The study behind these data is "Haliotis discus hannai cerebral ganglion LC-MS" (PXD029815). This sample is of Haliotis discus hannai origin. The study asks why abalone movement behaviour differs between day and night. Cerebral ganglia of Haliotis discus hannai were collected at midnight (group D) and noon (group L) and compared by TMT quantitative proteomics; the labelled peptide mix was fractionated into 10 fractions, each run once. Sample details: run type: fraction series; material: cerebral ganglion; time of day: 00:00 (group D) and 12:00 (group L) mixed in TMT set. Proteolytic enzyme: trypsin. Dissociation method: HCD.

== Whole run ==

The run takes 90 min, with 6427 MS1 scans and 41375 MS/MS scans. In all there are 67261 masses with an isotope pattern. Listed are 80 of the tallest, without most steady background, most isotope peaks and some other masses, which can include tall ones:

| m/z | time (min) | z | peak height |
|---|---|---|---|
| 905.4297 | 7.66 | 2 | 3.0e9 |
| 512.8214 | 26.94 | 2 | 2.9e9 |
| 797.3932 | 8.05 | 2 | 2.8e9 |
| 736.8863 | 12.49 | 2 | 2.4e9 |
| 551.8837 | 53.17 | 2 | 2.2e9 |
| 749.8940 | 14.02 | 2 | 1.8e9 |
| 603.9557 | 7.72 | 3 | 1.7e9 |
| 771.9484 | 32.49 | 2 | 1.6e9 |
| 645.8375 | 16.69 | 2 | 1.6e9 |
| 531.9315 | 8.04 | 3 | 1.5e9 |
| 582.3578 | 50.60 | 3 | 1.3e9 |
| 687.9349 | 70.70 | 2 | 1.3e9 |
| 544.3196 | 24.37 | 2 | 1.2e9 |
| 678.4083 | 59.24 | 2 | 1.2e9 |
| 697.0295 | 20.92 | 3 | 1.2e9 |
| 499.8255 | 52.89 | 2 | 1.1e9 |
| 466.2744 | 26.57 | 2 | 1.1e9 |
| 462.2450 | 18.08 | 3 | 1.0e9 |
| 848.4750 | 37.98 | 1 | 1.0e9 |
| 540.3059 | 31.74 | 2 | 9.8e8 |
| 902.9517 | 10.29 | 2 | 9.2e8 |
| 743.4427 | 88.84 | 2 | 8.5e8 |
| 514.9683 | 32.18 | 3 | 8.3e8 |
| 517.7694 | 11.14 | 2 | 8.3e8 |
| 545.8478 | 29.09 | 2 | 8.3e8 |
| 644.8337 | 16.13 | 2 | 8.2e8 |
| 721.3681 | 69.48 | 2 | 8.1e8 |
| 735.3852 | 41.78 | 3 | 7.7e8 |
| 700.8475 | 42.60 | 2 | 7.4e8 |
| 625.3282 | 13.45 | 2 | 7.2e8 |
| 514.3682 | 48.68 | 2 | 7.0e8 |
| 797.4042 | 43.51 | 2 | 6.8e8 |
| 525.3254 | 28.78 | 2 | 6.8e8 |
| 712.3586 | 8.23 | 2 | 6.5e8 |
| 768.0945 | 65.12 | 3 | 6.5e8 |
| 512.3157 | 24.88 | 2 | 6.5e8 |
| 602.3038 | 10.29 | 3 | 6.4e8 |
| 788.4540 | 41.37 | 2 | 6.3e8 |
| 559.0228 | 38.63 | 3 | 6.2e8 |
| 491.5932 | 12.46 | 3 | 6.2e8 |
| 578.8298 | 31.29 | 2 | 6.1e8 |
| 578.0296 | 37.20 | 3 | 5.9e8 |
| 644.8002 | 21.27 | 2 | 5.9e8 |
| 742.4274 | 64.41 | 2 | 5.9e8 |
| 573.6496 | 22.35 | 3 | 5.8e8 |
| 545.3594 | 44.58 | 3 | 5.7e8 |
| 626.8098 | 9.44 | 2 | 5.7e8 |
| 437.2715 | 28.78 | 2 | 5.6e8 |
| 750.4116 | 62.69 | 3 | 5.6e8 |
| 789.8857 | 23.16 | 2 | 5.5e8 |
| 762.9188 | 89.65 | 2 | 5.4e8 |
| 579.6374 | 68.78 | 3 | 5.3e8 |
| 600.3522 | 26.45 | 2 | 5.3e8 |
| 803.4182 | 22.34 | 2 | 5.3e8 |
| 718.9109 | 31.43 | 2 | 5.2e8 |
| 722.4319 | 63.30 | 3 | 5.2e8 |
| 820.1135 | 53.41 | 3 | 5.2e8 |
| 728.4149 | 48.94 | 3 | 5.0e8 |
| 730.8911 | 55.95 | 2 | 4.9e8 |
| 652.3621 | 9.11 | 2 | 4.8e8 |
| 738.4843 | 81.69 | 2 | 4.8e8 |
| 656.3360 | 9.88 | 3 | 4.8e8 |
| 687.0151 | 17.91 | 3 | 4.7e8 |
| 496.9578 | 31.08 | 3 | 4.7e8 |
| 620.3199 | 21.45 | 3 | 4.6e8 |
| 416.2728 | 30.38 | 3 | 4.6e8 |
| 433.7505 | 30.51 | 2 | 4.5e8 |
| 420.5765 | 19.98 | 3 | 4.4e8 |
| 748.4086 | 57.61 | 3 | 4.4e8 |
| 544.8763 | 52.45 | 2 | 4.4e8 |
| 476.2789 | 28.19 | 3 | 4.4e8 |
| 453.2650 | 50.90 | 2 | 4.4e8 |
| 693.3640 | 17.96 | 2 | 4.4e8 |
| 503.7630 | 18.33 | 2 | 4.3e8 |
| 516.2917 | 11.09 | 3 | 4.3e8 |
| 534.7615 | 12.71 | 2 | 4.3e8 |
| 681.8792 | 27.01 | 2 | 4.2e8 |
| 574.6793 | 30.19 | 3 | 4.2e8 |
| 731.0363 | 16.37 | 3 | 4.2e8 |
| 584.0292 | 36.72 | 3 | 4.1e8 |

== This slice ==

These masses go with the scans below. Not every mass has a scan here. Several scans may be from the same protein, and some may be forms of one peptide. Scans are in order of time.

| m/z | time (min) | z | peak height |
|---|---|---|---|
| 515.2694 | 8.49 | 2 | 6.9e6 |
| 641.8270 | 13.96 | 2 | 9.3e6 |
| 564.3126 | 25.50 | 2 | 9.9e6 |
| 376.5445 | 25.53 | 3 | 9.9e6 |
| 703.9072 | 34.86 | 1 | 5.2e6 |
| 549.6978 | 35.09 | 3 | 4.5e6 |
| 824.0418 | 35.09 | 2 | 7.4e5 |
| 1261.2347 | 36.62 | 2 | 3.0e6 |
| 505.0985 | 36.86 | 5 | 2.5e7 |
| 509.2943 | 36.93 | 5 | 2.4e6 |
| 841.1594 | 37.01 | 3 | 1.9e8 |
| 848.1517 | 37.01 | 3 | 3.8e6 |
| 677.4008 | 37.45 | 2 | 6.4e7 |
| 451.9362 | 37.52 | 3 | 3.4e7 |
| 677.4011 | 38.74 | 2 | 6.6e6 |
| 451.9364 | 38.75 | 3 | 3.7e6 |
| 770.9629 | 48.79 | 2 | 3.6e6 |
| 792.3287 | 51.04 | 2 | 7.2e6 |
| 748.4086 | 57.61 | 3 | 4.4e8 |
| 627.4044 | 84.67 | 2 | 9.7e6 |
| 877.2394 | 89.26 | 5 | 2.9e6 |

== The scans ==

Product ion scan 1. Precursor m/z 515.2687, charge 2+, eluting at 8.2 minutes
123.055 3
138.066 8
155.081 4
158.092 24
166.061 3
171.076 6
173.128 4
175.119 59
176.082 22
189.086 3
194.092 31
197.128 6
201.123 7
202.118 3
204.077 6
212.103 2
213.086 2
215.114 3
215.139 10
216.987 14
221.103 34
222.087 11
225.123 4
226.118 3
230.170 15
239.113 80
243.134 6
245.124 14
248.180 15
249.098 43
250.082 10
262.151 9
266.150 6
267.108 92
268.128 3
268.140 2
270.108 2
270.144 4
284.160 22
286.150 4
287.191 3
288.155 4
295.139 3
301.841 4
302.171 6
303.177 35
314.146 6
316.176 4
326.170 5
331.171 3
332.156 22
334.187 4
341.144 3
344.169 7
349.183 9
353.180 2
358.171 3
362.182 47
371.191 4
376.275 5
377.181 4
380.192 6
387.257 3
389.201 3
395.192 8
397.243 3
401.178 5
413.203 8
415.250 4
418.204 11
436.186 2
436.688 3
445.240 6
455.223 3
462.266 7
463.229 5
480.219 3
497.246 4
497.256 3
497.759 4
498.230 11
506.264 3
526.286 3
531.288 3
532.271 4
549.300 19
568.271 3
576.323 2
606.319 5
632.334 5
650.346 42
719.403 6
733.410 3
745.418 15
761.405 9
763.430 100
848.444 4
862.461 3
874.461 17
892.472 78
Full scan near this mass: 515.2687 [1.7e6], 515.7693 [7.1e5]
Fragment matches:
175.119 y1 +R
262.151 y2 +S
349.183 y3 +S
462.266 y4 +L
549.300 y5 +S
650.346 y6 +T
763.430 y7 +L
892.472 y8 +E
267.108 b2 +HE
380.192 b3 +L
568.271 b5 +TS
158.092 y1-NH3
245.124 y2-NH3
331.171 y3-H2O
332.156 y3-NH3
445.240 y4-NH3
531.288 y5-H2O
532.271 y5-NH3
266.150 y5-H2O(2+)
632.334 y6-H2O
745.418 y7-H2O
874.461 y8-H2O
249.098 b2-H2O
362.182 b3-H2O
463.229 b4-H2O
239.113 a2
506.264 precursor-H2O(2+)
171.076 internal TS-H2O
173.128 internal SL-CO
189.086 internal TS
197.128 internal LT-H2O
201.123 internal SL
215.139 internal LT
225.123 internal EL-H2O
243.134 internal EL
270.144 internal SLS-H2O
284.160 internal LTS-H2O
288.155 internal SLS
302.171 internal LTS
389.201 internal TSLS
Likeliest peptide: HELTSLSSR
Conf.: 99%
Protein: Hemocyanin type 1 (A0A7R6RYX0, Haliotis discus)

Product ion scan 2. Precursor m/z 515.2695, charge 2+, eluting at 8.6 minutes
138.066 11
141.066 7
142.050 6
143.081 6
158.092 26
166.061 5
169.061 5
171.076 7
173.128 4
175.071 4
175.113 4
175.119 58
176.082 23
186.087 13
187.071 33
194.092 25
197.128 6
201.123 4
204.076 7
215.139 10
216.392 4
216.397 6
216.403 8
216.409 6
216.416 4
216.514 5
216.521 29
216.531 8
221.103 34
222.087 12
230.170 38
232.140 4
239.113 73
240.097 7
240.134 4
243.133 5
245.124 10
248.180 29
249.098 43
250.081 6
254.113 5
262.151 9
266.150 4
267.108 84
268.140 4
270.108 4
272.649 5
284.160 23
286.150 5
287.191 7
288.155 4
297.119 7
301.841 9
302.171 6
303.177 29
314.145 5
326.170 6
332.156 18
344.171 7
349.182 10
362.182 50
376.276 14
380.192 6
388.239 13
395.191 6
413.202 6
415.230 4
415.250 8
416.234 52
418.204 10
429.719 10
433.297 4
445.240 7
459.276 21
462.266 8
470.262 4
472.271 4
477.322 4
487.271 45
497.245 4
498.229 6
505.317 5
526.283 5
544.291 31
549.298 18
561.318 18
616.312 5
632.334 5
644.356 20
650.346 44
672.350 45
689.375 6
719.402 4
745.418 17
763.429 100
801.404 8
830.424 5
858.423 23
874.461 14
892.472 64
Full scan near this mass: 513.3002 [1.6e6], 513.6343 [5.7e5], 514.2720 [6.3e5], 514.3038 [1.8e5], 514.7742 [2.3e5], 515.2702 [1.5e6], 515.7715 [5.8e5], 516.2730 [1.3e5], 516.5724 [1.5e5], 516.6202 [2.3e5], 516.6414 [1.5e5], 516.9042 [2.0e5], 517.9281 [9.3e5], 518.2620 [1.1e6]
Same precursor as scan 1 and at about the same time. The peaks in common include scan 1's y1, y2, y3, y4, y5, y6, y7 and y8.
Fragment matches:
175.119 y1 +R
262.151 y2 +S
349.182 y3 +S
462.266 y4 +L
549.298 y5 +S
650.346 y6 +T
763.429 y7 +L
892.472 y8 +E
267.108 b2 +HE
380.192 b3 +L
158.092 y1-NH3
245.124 y2-NH3
332.156 y3-NH3
445.240 y4-NH3
266.150 y5-H2O(2+)
632.334 y6-H2O
745.418 y7-H2O
874.461 y8-H2O
249.098 b2-H2O
362.182 b3-H2O
239.113 a2
173.128 internal SL-CO
175.071 internal SS
197.128 internal LT-H2O
201.123 internal SL
215.139 internal LT
243.133 internal EL
284.160 internal LTS-H2O
288.155 internal SLS
302.171 internal LTS
Likeliest peptide: HELTSLSSR
Conf.: 99%
Protein: Hemocyanin type 1 (A0A7R6RYX0, Haliotis discus)

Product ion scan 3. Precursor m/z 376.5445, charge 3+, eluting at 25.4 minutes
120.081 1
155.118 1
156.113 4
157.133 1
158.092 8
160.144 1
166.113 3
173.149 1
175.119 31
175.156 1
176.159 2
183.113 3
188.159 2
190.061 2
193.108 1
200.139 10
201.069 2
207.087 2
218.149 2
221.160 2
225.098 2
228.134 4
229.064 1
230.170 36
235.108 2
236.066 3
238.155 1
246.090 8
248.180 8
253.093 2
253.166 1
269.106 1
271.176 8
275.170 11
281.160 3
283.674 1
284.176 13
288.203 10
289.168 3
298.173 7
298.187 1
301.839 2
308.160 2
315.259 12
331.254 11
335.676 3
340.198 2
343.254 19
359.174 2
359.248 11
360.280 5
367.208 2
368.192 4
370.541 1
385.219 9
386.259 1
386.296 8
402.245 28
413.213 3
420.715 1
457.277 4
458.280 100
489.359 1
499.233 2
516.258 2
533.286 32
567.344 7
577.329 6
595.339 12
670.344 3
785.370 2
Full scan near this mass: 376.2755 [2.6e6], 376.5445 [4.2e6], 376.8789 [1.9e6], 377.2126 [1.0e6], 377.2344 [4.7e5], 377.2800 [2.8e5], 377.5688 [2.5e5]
Fragment matches:
175.119 y1 +R
288.203 y2 +L
402.245 y3 +N
533.286 y4 +M
670.344 y5 +H
335.676 y5(2+)
785.370 y6 +D
343.254 b1 +[+229.1629]-L
458.280 b2 +D
595.339 b3 +H
298.173 b3(2+)
420.715 b5(2+) +MN
158.092 y1-NH3
271.176 y2-NH3
385.219 y3-NH3
516.258 y4-NH3
577.329 b3-H2O
289.168 b3-H2O(2+)
315.259 a1
567.344 a3
370.541 precursor-H2O(3+)
200.139 internal NL-CO
225.098 internal DH-CO
228.134 internal NL
246.090 internal MN
253.093 internal DH
269.106 internal HM
359.174 internal MNL
230.170 cleaved tag
Likeliest peptide: [+229.1629]-LDHMNLR
Conf.: 99%
Protein: Hemocyanin type 1 (A0A7R6RYX0, Haliotis discus)

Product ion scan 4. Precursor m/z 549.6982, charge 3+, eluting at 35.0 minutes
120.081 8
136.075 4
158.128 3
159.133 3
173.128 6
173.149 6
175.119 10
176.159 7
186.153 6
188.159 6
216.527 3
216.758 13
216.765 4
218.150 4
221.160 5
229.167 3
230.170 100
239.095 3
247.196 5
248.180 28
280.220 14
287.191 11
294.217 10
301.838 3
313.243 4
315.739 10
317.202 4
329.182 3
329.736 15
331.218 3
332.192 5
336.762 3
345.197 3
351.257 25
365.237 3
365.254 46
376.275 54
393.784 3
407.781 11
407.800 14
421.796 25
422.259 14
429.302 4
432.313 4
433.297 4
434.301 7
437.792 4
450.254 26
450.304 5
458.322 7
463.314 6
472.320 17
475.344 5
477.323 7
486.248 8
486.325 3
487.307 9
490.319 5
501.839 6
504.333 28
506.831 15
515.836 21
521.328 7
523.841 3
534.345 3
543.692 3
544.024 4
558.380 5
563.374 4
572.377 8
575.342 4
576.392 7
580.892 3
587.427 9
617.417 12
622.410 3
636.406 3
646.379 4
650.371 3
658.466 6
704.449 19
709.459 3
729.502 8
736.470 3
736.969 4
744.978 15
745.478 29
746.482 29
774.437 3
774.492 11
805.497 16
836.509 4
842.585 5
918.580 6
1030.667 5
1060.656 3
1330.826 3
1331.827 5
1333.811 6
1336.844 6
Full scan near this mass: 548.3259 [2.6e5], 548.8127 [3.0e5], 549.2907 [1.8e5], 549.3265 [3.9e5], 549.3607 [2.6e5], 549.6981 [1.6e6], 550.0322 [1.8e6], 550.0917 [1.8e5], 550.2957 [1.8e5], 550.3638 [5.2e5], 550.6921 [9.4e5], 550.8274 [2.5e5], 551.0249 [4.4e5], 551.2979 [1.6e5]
Fragment matches:
376.275 y1 +K[+229.1629]
504.333 y2 +Q
617.417 y3 +L
704.449 y4 +S
805.497 y5 +T
918.580 y6 +L
1060.656 y8 +AA
587.427 b1 +[+229.1629]-K[+229.1629]
294.217 b1(2+)
658.466 b2 +A
329.736 b2(2+)
729.502 b3 +A
365.254 b3(2+)
842.585 b4 +L
421.796 b4(2+)
472.320 b5(2+) +T
1030.667 b6 +S
515.836 b6(2+)
572.377 b7(2+) +L
636.406 b8(2+) +Q
486.325 y2-H2O
487.307 y2-NH3
463.314 b5-H2O(2+)
506.831 b6-H2O(2+)
563.374 b7-H2O(2+)
543.692 precursor-H2O(3+)
544.024 precursor-NH3(3+)
329.182 internal SLQ
230.170 cleaved tag
Likeliest peptide: [+229.1629]-K[+229.1629]AALTSLQK[+229.1629]
Conf.: 99%
Protein: Hemocyanin type 1 (A0A7R6RYX0, Haliotis discus)

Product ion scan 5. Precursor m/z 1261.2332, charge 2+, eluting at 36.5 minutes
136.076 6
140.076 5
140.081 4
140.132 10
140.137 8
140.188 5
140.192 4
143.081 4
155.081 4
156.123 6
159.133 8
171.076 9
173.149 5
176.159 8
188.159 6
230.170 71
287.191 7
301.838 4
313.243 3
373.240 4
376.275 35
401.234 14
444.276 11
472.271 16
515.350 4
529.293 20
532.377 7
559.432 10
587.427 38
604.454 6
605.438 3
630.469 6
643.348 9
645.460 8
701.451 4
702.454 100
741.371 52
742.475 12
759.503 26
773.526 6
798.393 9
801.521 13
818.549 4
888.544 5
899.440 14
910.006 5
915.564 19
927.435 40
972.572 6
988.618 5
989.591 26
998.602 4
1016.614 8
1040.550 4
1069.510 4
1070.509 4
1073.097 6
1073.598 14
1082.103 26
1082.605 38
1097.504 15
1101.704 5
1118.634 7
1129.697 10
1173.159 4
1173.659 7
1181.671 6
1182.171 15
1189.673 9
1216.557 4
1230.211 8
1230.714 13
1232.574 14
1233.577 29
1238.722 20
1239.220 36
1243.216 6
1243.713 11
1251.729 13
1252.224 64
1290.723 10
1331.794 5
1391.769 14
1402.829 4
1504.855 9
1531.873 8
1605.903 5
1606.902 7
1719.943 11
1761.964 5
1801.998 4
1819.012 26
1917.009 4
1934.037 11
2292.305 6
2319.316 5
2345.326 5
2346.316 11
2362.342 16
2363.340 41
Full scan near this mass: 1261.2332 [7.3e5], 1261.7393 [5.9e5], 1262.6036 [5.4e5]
Fragment matches:
376.275 y1 +K[+229.1629]
532.377 y2 +R
645.460 y3 +L
759.503 y4 +N
888.544 y5 +E
989.591 y6 +T
1118.634 y7 +E
1189.673 y8 +A
1290.723 y9 +T
1391.769 y10 +T
1504.855 y11 +L
1605.903 y12 +T
1719.943 y13 +N
1819.012 y14 +V
910.006 y14(2+)
1934.037 y15 +D
587.427 b1 +[+229.1629]-K[+229.1629]
702.454 b2 +D
801.521 b3 +V
915.564 b4 +N
1016.614 b5 +T
1129.697 b6 +L
1331.794 b8 +TT
1402.829 b9 +A
1531.873 b10 +E
1761.964 b12 +TE
1073.097 b15(2+) +NLR
515.350 y2-NH3
742.475 y4-NH3
972.572 y6-NH3
1801.998 y14-NH3
1917.009 y15-NH3
998.602 b5-H2O
559.432 a1
773.526 a3
988.618 a5
1101.704 a6
1251.729 precursor-H2O(2+)
1252.224 precursor-NH3(2+)
230.170 cleaved tag
1073.598 b15(2+)+i
1606.902 y12+i
Likeliest peptide: [+229.1629]-K[+229.1629]DVNTLTTAETENLRK[+229.1629] selected as M+1
Conf.: 99%
Protein: Hemocyanin type 1 (A0A7R6RYX0, Haliotis discus)

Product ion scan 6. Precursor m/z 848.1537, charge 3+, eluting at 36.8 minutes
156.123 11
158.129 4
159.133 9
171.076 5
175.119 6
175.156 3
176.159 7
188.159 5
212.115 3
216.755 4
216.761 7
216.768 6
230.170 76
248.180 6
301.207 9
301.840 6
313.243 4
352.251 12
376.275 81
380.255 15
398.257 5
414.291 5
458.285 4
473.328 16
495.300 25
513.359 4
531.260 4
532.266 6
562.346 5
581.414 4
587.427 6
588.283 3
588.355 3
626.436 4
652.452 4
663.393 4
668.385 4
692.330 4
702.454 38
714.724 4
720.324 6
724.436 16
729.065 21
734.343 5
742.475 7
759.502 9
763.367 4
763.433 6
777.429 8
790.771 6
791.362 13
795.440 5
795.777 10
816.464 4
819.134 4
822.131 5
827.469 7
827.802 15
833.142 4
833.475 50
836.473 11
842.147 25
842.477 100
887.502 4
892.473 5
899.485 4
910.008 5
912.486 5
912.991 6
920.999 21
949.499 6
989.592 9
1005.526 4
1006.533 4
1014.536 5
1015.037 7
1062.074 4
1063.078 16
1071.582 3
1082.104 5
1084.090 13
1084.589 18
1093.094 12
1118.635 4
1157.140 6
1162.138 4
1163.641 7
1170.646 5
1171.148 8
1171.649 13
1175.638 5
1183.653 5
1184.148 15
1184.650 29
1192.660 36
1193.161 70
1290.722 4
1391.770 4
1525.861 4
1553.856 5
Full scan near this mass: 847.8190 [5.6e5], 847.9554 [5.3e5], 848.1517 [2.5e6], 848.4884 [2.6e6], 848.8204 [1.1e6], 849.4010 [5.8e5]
Fragment matches:
376.275 y1 +K[+229.1629]
759.502 y4 +NLR
380.255 y4(2+)
989.592 y6 +TE
495.300 y6(2+)
1118.635 y7 +E
1290.722 y9 +TA
1391.770 y10 +T
910.008 y14(2+)
587.427 b1 +[+229.1629]-K[+229.1629]
724.436 b2 +D[+21.9819]
1553.856 b10
777.429 b10(2+)
892.473 b12(2+) +TE
949.499 b13(2+) +N
1084.090 b15(2+) +LR
742.475 y4-NH3
668.385 b8-H2O(2+)
1525.861 a10
842.147 precursor-H2O(3+)
842.477 precursor-NH3(3+)
230.170 cleaved tag
1084.589 b15(2+)+i
Likeliest peptide: [+229.1629]-K[+229.1629]DVNTLTTAETENLRK[+229.1629] + a sodium ion in place of a proton (+21.982 Da) (site open)
Conf.: 90%
Protein: Hemocyanin type 1 (A0A7R6RYX0, Haliotis discus)

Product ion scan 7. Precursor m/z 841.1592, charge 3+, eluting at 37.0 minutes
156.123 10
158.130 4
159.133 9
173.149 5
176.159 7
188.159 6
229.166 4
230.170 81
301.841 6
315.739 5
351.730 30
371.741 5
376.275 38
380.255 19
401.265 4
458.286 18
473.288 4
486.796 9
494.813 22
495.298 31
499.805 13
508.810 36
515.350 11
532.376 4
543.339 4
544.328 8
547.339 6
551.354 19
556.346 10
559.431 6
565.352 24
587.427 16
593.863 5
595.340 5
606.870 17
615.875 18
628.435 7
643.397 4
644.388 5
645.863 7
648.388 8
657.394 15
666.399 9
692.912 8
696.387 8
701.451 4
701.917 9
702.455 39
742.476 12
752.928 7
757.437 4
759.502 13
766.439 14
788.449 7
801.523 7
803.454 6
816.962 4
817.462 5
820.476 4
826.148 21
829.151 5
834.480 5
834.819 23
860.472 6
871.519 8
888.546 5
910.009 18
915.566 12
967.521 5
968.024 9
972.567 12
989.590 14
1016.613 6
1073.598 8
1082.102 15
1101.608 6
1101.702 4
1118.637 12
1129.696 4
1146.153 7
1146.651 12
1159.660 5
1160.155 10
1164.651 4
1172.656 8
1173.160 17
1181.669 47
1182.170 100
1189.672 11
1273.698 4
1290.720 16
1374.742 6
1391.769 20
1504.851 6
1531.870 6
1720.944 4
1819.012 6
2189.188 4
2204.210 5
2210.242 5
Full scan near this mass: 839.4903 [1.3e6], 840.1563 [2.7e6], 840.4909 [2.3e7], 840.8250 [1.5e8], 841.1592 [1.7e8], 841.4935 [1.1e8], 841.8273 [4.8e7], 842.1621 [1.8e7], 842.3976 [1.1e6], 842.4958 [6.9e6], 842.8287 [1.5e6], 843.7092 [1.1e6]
Fragment matches:
376.275 y1 +K[+229.1629]
532.376 y2 +R
759.502 y4 +NL
380.255 y4(2+)
888.546 y5 +E
989.590 y6 +T
495.298 y6(2+)
1118.637 y7 +E
1189.672 y8 +A
595.340 y8(2+)
1290.720 y9 +T
645.863 y9(2+)
1391.769 y10 +T
696.387 y10(2+)
1504.851 y11 +L
752.928 y11(2+)
803.454 y12(2+) +T
860.472 y13(2+) +N
1819.012 y14 +V
910.009 y14(2+)
967.521 y15(2+) +D
587.427 b1 +[+229.1629]-K[+229.1629]
702.455 b2 +D
351.730 b2(2+)
801.523 b3 +V
401.265 b3(2+)
915.566 b4 +N
458.286 b4(2+)
1016.613 b5 +T
508.810 b5(2+)
1129.696 b6 +L
565.352 b6(2+)
615.875 b7(2+) +T
666.399 b8(2+) +T
701.917 b9(2+) +A
1531.870 b10 +E
766.439 b10(2+)
816.962 b11(2+) +T
515.350 y2-NH3
628.435 y3-NH3
742.476 y4-NH3
371.741 y4-NH3(2+)
871.519 y5-NH3
972.567 y6-NH3
1101.608 y7-NH3
1172.656 y8-NH3
1273.698 y9-NH3
1374.742 y10-NH3
499.805 b5-H2O(2+)
556.346 b6-H2O(2+)
606.870 b7-H2O(2+)
657.394 b8-H2O(2+)
692.912 b9-H2O(2+)
757.437 b10-H2O(2+)
559.431 a1
1101.702 a6
834.819 precursor-H2O(3+)
230.170 cleaved tag
817.462 b11(2+)+i
968.024 y15(2+)+i
Likeliest peptide: [+229.1629]-K[+229.1629]DVNTLTTAETENLRK[+229.1629] selected as M+1
Conf.: 99%
Protein: Hemocyanin type 1 (A0A7R6RYX0, Haliotis discus)

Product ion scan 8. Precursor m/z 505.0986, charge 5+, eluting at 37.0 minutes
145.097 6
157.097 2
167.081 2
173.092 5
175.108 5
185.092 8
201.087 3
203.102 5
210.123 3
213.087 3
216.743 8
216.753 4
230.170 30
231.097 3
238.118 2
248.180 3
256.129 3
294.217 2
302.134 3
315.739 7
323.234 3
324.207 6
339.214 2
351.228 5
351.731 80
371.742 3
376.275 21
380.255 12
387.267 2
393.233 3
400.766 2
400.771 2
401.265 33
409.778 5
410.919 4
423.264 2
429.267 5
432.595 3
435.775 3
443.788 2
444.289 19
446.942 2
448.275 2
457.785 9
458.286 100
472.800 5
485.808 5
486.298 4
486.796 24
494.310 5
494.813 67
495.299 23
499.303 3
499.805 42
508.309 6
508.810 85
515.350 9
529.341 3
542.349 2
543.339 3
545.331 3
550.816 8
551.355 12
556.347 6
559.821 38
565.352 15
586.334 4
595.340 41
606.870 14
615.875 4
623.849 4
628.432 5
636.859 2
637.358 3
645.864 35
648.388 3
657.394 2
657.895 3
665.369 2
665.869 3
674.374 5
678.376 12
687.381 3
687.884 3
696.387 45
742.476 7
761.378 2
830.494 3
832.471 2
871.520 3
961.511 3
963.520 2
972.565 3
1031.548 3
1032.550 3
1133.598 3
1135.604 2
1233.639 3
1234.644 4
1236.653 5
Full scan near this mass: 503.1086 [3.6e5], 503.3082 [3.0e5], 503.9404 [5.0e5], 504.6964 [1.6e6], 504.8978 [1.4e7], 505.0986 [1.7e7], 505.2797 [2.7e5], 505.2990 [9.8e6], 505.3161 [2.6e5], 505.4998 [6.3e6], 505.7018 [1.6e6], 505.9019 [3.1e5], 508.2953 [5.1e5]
Fragment matches:
376.275 y1 +K[+229.1629]
323.234 y3(2+) +LR
380.255 y4(2+) +N
495.299 y6(2+) +TE
559.821 y7(2+) +E
595.340 y8(2+) +A
645.864 y9(2+) +T
696.387 y10(2+) +T
294.217 b1(2+) +[+229.1629]-K[+229.1629]
351.731 b2(2+) +D
401.265 b3(2+) +V
458.286 b4(2+) +N
508.810 b5(2+) +T
565.352 b6(2+) +L
615.875 b7(2+) +T
515.350 y2-NH3
628.432 y3-NH3
742.476 y4-NH3
371.742 y4-NH3(2+)
871.520 y5-NH3
435.775 y5-H2O(2+)
972.565 y6-NH3
486.298 y6-H2O(2+)
550.816 y7-H2O(2+)
586.334 y8-H2O(2+)
636.859 y9-H2O(2+)
687.381 y10-H2O(2+)
499.805 b5-H2O(2+)
556.347 b6-H2O(2+)
606.870 b7-H2O(2+)
657.394 b8-H2O(2+)
145.097 internal TA-CO
173.092 internal TA
175.108 internal TT-CO
185.092 internal TT-H2O
201.087 internal AE
203.102 internal TT
213.087 internal ET-H2O
231.097 internal ET
302.134 internal TAE
230.170 cleaved tag
486.796 y6-H2O(2+)+i
637.358 y9-H2O(2+)+i
657.895 b8-H2O(2+)+i
687.884 y10-H2O(2+)+i
Likeliest peptide: [+229.1629]-K[+229.1629]DVNTLTTAETENLRK[+229.1629] selected as M+1
Conf.: 99%
Protein: Hemocyanin type 1 (A0A7R6RYX0, Haliotis discus)

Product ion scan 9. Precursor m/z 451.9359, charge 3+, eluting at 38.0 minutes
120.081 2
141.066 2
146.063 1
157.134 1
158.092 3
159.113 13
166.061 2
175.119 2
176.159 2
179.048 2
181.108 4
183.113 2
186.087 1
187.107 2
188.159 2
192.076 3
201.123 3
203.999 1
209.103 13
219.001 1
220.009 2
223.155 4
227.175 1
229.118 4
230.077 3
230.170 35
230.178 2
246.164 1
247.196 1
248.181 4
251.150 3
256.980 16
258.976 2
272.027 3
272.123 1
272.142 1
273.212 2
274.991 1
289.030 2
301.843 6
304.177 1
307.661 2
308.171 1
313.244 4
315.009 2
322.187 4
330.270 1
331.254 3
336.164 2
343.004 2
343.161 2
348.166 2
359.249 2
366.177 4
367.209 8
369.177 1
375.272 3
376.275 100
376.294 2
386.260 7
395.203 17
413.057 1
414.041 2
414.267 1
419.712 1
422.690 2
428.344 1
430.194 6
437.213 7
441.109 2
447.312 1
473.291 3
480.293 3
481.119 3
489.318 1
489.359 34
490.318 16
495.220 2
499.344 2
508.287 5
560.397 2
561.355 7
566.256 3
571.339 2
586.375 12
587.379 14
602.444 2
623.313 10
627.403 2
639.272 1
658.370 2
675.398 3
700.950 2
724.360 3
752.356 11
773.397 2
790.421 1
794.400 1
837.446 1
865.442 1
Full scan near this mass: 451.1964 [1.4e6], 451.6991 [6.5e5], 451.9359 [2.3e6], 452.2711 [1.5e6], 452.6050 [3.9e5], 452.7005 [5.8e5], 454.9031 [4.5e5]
Fragment matches:
376.275 y1 +K[+229.1629]
489.359 y2 +I
602.444 y3 +L
187.107 b2 +SV
395.203 b4 +AH
508.287 b5 +I
623.313 b6 +D
752.356 b7 +E
865.442 b8 +L
359.249 y1-NH3
159.113 a2
367.209 a4
480.293 a5
724.360 a7
837.446 a8
308.171 internal VAH
322.187 internal AHI
366.177 internal HID
437.213 internal AHID
495.220 internal HIDE
230.170 cleaved tag
Likeliest peptide: SVAHIDELIK[+229.1629]
Conf.: 99%
Protein: Hemocyanin type 1 (A0A7R6RYX0, Haliotis discus)

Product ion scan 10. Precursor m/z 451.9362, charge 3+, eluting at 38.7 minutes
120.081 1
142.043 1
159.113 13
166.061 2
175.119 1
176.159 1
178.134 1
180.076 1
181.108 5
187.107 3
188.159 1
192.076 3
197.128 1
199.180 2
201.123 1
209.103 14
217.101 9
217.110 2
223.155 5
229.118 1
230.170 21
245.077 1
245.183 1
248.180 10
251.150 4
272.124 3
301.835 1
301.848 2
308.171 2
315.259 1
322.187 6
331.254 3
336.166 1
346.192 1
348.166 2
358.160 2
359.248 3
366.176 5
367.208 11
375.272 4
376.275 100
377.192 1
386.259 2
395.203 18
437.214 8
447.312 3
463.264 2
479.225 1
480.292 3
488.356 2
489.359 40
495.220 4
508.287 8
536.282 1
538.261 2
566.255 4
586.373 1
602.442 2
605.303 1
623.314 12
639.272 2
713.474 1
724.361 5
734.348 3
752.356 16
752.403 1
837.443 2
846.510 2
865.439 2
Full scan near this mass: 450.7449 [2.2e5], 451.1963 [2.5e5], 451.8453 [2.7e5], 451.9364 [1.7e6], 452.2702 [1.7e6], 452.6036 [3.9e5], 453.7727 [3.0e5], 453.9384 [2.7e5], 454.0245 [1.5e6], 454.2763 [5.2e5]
Same precursor as scan 9. Recurring here: that scan's b4, b5, b6, b7, b8, y1, y2 and y3.
Fragment matches:
376.275 y1 +K[+229.1629]
489.359 y2 +I
245.183 y2(2+)
602.442 y3 +L
846.510 y5 +DE
187.107 b2 +SV
395.203 b4 +AH
508.287 b5 +I
623.314 b6 +D
752.356 b7 +E
865.439 b8 +L
359.248 y1-NH3
713.474 y4-H2O
377.192 b4-H2O
605.303 b6-H2O
734.348 b7-H2O
159.113 a2
367.208 a4
480.292 a5
724.361 a7
837.443 a8
181.108 internal AH-CO
201.123 internal ID-CO
209.103 internal AH
223.155 internal HI-CO
229.118 internal ID
245.077 internal DE
251.150 internal HI
308.171 internal VAH
322.187 internal AHI
358.160 internal IDE
366.176 internal HID
437.214 internal AHID
495.220 internal HIDE
230.170 cleaved tag
Likeliest peptide: SVAHIDELIK[+229.1629]
Conf.: 99%
Protein: Hemocyanin type 1 (A0A7R6RYX0, Haliotis discus)

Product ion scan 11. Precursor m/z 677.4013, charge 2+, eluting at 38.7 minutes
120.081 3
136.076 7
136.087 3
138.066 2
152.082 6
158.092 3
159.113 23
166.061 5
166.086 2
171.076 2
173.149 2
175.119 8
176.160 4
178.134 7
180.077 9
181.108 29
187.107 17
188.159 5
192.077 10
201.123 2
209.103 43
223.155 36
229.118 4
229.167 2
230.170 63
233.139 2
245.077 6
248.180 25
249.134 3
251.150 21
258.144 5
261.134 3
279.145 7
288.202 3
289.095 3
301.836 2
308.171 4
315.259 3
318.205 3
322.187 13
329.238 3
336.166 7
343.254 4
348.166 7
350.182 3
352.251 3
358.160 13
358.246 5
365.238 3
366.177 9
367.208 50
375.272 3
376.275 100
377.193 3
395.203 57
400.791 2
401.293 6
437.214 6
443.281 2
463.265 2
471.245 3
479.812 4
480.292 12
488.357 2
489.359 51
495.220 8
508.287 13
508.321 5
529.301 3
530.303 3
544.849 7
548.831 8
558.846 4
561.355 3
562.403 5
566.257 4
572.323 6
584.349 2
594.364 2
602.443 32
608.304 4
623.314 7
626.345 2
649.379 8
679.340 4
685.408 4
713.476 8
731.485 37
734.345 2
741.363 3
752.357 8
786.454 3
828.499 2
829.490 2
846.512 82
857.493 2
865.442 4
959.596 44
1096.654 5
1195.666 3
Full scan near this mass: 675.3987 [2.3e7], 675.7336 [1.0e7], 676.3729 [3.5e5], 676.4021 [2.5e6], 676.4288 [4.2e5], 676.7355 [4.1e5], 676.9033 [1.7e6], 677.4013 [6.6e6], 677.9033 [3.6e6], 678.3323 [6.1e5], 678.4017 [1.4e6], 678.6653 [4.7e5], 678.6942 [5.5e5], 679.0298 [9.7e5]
The same neutral mass as scan 10, at another charge and at about the same time. Shared peaks include that scan's b5, b6, b7, b8, y1, y2, y3 and y5.
Fragment matches:
376.275 y1 +K[+229.1629]
489.359 y2 +I
602.443 y3 +L
731.485 y4 +E
846.512 y5 +D
959.596 y6 +I
1096.654 y7 +H
548.831 y7(2+)
584.349 y8(2+) +A
187.107 b2 +SV
258.144 b3 +A
395.203 b4 +H
508.287 b5 +I
623.314 b6 +D
752.357 b7 +E
865.442 b8 +L
713.476 y4-H2O
828.499 y5-H2O
829.490 y5-NH3
377.193 b4-H2O
734.345 b7-H2O
159.113 a2
367.208 a4
480.292 a5
181.108 internal AH-CO
201.123 internal ID-CO
209.103 internal AH
223.155 internal HI-CO
229.118 internal ID
245.077 internal DE
251.150 internal HI
308.171 internal VAH
322.187 internal AHI
358.160 internal IDE
366.177 internal HID
437.214 internal AHID
471.245 internal IDEL
495.220 internal HIDE
230.170 cleaved tag
Likeliest peptide: SVAHIDELIK[+229.1629]
Conf.: 99%
Protein: Hemocyanin type 1 (A0A7R6RYX0, Haliotis discus)

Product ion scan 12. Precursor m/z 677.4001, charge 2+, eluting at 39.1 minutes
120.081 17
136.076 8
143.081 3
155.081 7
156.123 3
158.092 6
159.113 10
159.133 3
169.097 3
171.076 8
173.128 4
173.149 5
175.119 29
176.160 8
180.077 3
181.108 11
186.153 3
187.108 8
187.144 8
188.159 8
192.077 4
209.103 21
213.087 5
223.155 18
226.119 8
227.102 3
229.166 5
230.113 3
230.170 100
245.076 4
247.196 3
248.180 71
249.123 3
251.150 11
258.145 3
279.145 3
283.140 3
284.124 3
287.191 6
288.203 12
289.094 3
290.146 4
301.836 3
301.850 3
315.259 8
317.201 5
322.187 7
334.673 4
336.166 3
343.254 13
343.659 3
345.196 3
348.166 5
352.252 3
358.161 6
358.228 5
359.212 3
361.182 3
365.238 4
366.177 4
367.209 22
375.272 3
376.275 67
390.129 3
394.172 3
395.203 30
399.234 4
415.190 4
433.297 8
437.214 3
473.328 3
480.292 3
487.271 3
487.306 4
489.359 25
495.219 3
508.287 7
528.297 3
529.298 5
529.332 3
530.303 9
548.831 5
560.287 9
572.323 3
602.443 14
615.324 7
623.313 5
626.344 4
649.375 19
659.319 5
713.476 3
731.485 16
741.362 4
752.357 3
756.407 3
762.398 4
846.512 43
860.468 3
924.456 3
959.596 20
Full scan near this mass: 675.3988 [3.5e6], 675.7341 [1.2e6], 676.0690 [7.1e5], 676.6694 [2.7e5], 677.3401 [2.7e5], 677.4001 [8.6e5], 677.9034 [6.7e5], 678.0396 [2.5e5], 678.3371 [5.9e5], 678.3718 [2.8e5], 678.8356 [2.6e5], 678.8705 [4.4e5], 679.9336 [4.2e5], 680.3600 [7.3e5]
Same neutral mass as scan 9, in a different charge state. Recurring here: that scan's b2, b4, b5, b6, b7, y1, y2 and y3.
Fragment matches:
376.275 y1 +K[+229.1629]
489.359 y2 +I
602.443 y3 +L
731.485 y4 +E
846.512 y5 +D
959.596 y6 +I
548.831 y7(2+) +H
187.108 b2 +SV
258.145 b3 +A
395.203 b4 +H
508.287 b5 +I
623.313 b6 +D
752.357 b7 +E
713.476 y4-H2O
169.097 b2-H2O
159.113 a2
367.209 a4
480.292 a5
322.187 internal AHI
358.161 internal IDE
366.177 internal HID
437.214 internal AHID
495.219 internal HIDE
230.170 cleaved tag
Likeliest peptide: SVAHIDELIK[+229.1629]
Conf.: 99%
Protein: Hemocyanin type 1 (A0A7R6RYX0, Haliotis discus)

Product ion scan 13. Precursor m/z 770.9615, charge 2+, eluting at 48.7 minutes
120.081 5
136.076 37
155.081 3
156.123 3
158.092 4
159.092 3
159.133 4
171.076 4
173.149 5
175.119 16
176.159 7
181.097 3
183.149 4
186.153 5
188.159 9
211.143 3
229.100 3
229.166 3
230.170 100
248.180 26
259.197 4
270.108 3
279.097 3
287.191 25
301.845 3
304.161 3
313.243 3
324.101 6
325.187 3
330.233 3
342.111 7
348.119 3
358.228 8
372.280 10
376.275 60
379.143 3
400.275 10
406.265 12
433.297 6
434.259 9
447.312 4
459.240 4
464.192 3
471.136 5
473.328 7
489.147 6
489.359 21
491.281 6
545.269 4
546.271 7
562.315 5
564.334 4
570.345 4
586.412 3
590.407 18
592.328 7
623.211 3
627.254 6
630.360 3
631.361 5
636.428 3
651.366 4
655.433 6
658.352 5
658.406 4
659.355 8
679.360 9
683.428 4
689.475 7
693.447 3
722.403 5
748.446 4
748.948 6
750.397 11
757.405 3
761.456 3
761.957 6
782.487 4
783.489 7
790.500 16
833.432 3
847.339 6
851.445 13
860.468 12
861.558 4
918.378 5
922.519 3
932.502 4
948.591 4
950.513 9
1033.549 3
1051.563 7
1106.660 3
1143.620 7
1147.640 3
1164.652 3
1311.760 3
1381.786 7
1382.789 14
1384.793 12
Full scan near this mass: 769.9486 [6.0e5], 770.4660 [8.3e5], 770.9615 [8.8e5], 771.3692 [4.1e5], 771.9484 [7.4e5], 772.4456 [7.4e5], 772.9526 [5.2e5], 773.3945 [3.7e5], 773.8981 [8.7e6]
Fragment matches:
376.275 y1 +K[+229.1629]
489.359 y2 +L
590.407 y3 +T
689.475 y4 +V
861.558 y6 +AT
948.591 y7 +S
1106.660 y9 +GT
287.191 b1 +[+229.1629]-G
434.259 b2 +F
491.281 b3 +G
592.328 b4 +T
679.360 b5 +S
750.397 b6 +A
851.445 b7 +T
950.513 b8 +V
1051.563 b9 +T
1164.652 b10 +L
833.432 b7-H2O
932.502 b8-H2O
1033.549 b9-H2O
259.197 a1
406.265 a2
564.334 a4
651.366 a5
722.403 a6
922.519 a8
761.456 precursor-H2O(2+)
120.081 F immonium
230.170 cleaved tag
761.957 precursor-H2O(2+)+i
Likeliest peptide: [+229.1629]-GFGTSATVTLK[+229.1629] selected as M+1
Conf.: 99%
Protein: Hemocyanin type 1 (A0A7R6RYX0, Haliotis discus)

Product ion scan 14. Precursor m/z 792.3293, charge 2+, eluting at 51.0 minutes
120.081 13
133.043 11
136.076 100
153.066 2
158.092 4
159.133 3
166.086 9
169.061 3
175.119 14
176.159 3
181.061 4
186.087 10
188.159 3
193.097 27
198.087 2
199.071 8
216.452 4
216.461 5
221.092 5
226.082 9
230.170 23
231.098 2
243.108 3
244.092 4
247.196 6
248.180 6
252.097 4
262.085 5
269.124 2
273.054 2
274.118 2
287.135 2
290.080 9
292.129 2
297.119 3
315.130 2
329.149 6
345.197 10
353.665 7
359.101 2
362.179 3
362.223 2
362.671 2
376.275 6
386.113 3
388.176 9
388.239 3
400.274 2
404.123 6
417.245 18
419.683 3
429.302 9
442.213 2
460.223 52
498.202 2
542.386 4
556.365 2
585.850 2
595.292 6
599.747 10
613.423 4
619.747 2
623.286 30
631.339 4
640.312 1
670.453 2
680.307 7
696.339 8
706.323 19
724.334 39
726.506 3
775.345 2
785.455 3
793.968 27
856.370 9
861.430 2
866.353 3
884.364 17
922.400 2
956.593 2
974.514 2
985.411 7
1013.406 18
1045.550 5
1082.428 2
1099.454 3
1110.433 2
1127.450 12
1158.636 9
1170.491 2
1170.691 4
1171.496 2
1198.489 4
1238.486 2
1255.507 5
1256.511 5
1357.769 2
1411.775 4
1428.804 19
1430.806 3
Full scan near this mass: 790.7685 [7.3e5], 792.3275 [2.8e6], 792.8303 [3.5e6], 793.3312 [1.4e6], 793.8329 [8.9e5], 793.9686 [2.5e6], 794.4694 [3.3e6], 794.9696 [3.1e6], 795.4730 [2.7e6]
Fragment matches:
166.086 y1 +F
329.149 y2 +Y
345.197 b1 +[+229.1629]-D
460.223 b2 +D
623.286 b3 +Y
724.334 b4 +T
884.364 b5 +C[+57.0215]
1013.406 b6 +E
1127.450 b7 +N
1198.489 b8 +A
1255.507 b9 +G
442.213 b2-H2O
706.323 b4-H2O
866.353 b5-H2O
1110.433 b7-NH3
1238.486 b9-NH3
595.292 a3
696.339 a4
856.370 a5
985.411 a6
1099.454 a7
1170.491 a8
158.092 internal NA-CO
186.087 internal NA
193.097 internal GY-CO
221.092 internal GY
226.082 internal EN-H2O
243.108 internal NAG
244.092 internal EN
262.085 internal TC[+57.0215]
290.080 internal C[+57.0215]E
292.129 internal AGY
297.119 internal ENA-H2O
315.130 internal ENA
386.113 internal C[+57.0215]EN-H2O
404.123 internal C[+57.0215]EN
120.081 F immonium
133.043 C(cam) immonium
136.076 Y immonium
230.170 cleaved tag
1171.496 a8+i
1256.511 b9+i
Likeliest peptide: [+229.1629]-DDYTC[+57.0215]ENAGYF
Conf.: 99%
Protein: Hemocyanin type 1 (A0A7R6RYX0, Haliotis discus)

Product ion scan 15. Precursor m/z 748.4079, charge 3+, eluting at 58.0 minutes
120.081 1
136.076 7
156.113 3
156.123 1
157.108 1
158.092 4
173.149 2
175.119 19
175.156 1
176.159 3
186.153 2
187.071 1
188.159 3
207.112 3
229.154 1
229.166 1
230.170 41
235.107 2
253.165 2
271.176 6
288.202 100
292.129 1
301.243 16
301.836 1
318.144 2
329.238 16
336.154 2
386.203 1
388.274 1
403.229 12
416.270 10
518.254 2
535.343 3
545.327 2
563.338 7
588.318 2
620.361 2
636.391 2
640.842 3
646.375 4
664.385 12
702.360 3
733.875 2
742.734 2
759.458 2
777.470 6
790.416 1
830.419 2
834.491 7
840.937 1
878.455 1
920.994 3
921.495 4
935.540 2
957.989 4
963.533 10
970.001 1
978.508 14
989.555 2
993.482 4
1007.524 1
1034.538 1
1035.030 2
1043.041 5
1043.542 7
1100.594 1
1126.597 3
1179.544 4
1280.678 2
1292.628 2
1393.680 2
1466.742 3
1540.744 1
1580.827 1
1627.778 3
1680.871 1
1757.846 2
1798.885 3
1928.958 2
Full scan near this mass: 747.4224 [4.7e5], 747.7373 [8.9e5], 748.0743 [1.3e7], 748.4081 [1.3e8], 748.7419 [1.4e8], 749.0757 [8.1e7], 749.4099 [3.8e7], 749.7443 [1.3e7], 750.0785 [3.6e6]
Fragment matches: no assignments
Likeliest peptide: unassigned

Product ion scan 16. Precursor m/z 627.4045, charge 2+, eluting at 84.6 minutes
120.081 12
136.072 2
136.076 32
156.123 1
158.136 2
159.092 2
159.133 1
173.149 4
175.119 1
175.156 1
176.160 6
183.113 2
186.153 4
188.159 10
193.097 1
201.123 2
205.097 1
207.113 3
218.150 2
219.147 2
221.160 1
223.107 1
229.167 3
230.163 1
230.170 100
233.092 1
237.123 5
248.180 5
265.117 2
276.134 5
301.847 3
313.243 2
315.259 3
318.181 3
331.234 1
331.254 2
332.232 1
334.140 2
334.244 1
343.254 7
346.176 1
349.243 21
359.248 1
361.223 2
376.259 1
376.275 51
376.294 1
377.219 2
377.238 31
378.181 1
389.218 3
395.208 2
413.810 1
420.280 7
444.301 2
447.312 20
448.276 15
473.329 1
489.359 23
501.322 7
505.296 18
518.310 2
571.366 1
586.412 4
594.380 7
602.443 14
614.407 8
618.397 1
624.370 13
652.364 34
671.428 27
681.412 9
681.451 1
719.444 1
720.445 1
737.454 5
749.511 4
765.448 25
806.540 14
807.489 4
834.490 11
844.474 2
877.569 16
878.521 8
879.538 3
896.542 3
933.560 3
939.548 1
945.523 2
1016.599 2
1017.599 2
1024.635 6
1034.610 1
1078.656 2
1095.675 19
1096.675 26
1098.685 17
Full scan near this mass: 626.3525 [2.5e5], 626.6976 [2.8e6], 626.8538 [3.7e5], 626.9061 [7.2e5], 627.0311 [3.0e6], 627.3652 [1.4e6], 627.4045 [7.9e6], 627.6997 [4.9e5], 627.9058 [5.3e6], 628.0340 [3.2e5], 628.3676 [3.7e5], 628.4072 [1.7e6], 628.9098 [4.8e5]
Fragment matches:
376.275 y1 +K[+229.1629]
489.359 y2 +L
602.443 y3 +L
749.511 y4 +F
806.540 y5 +G
877.569 y6 +A
377.238 b1 +[+229.1629]-F
448.276 b2 +A
505.296 b3 +G
652.364 b4 +F
765.448 b5 +L
359.248 y1-NH3
349.243 a1
420.280 a2
624.370 a4
737.454 a5
618.397 precursor-H2O(2+)
276.134 internal AGF
318.181 internal GFL
389.218 internal AGFL
120.081 F immonium
230.170 cleaved tag
Likeliest peptide: [+229.1629]-FAGFLLK[+229.1629]
Conf.: 99%
Protein: Hemocyanin type 1 (A0A7R6RYX0, Haliotis discus)

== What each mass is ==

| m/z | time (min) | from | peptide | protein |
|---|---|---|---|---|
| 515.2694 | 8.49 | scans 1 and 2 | HELTSLSSR | Hemocyanin type 1 (A0A7R6RYX0) |
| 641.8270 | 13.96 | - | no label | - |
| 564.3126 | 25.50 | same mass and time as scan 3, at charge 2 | [+229.1629]-LDHMNLR | Hemocyanin type 1 (A0A7R6RYX0) |
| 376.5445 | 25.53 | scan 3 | [+229.1629]-LDHMNLR | Hemocyanin type 1 (A0A7R6RYX0) |
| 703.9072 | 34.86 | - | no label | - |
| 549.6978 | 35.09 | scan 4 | [+229.1629]-K[+229.1629]AALTSLQK[+229.1629] | Hemocyanin type 1 (A0A7R6RYX0) |
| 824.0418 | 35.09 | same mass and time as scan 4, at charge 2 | [+229.1629]-K[+229.1629]AALTSLQK[+229.1629] | Hemocyanin type 1 (A0A7R6RYX0) |
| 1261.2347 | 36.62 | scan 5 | [+229.1629]-K[+229.1629]DVNTLTTAETENLRK[+229.1629] selected as M+1 | Hemocyanin type 1 (A0A7R6RYX0) |
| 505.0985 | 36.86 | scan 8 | [+229.1629]-K[+229.1629]DVNTLTTAETENLRK[+229.1629] selected as M+1 | Hemocyanin type 1 (A0A7R6RYX0) |
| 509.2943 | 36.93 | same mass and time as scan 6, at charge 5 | [+229.1629]-K[+229.1629]DVNTLTTAETENLRK[+229.1629], carrying a sodium ion in place of a proton (+21.982 Da) at an undetermined site | Hemocyanin type 1 (A0A7R6RYX0) |
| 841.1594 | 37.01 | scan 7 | [+229.1629]-K[+229.1629]DVNTLTTAETENLRK[+229.1629] selected as M+1 | Hemocyanin type 1 (A0A7R6RYX0) |
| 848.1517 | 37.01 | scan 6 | [+229.1629]-K[+229.1629]DVNTLTTAETENLRK[+229.1629] and a sodium ion in place of a proton (+21.982 Da), position not fixed by the fragments | Hemocyanin type 1 (A0A7R6RYX0) |
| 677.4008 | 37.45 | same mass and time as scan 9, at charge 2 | SVAHIDELIK[+229.1629] | Hemocyanin type 1 (A0A7R6RYX0) |
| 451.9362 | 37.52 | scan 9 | SVAHIDELIK[+229.1629] | Hemocyanin type 1 (A0A7R6RYX0) |
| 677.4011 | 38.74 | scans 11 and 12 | SVAHIDELIK[+229.1629] | Hemocyanin type 1 (A0A7R6RYX0) |
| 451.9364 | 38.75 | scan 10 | SVAHIDELIK[+229.1629] | Hemocyanin type 1 (A0A7R6RYX0) |
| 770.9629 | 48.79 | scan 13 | [+229.1629]-GFGTSATVTLK[+229.1629] selected as M+1 | Hemocyanin type 1 (A0A7R6RYX0) |
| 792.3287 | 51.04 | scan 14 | [+229.1629]-DDYTC[+57.0215]ENAGYF | Hemocyanin type 1 (A0A7R6RYX0) |
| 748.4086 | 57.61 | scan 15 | no label | - |
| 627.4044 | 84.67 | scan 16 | [+229.1629]-FAGFLLK[+229.1629] | Hemocyanin type 1 (A0A7R6RYX0) |
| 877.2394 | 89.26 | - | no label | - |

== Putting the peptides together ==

- Scans 1, 2, 3, 4, 5, 6, 7, 8, 9, 10, 11, 12, 13, 14 and 16: 8 peptides of Hemocyanin type 1 (A0A7R6RYX0, Haliotis discus). These scans cover residues 1975-1984, 1993-2010, 2014-2024, 2049-2055, 2105-2113, 2119-2127 and 2525-2540 of its 3420 residues.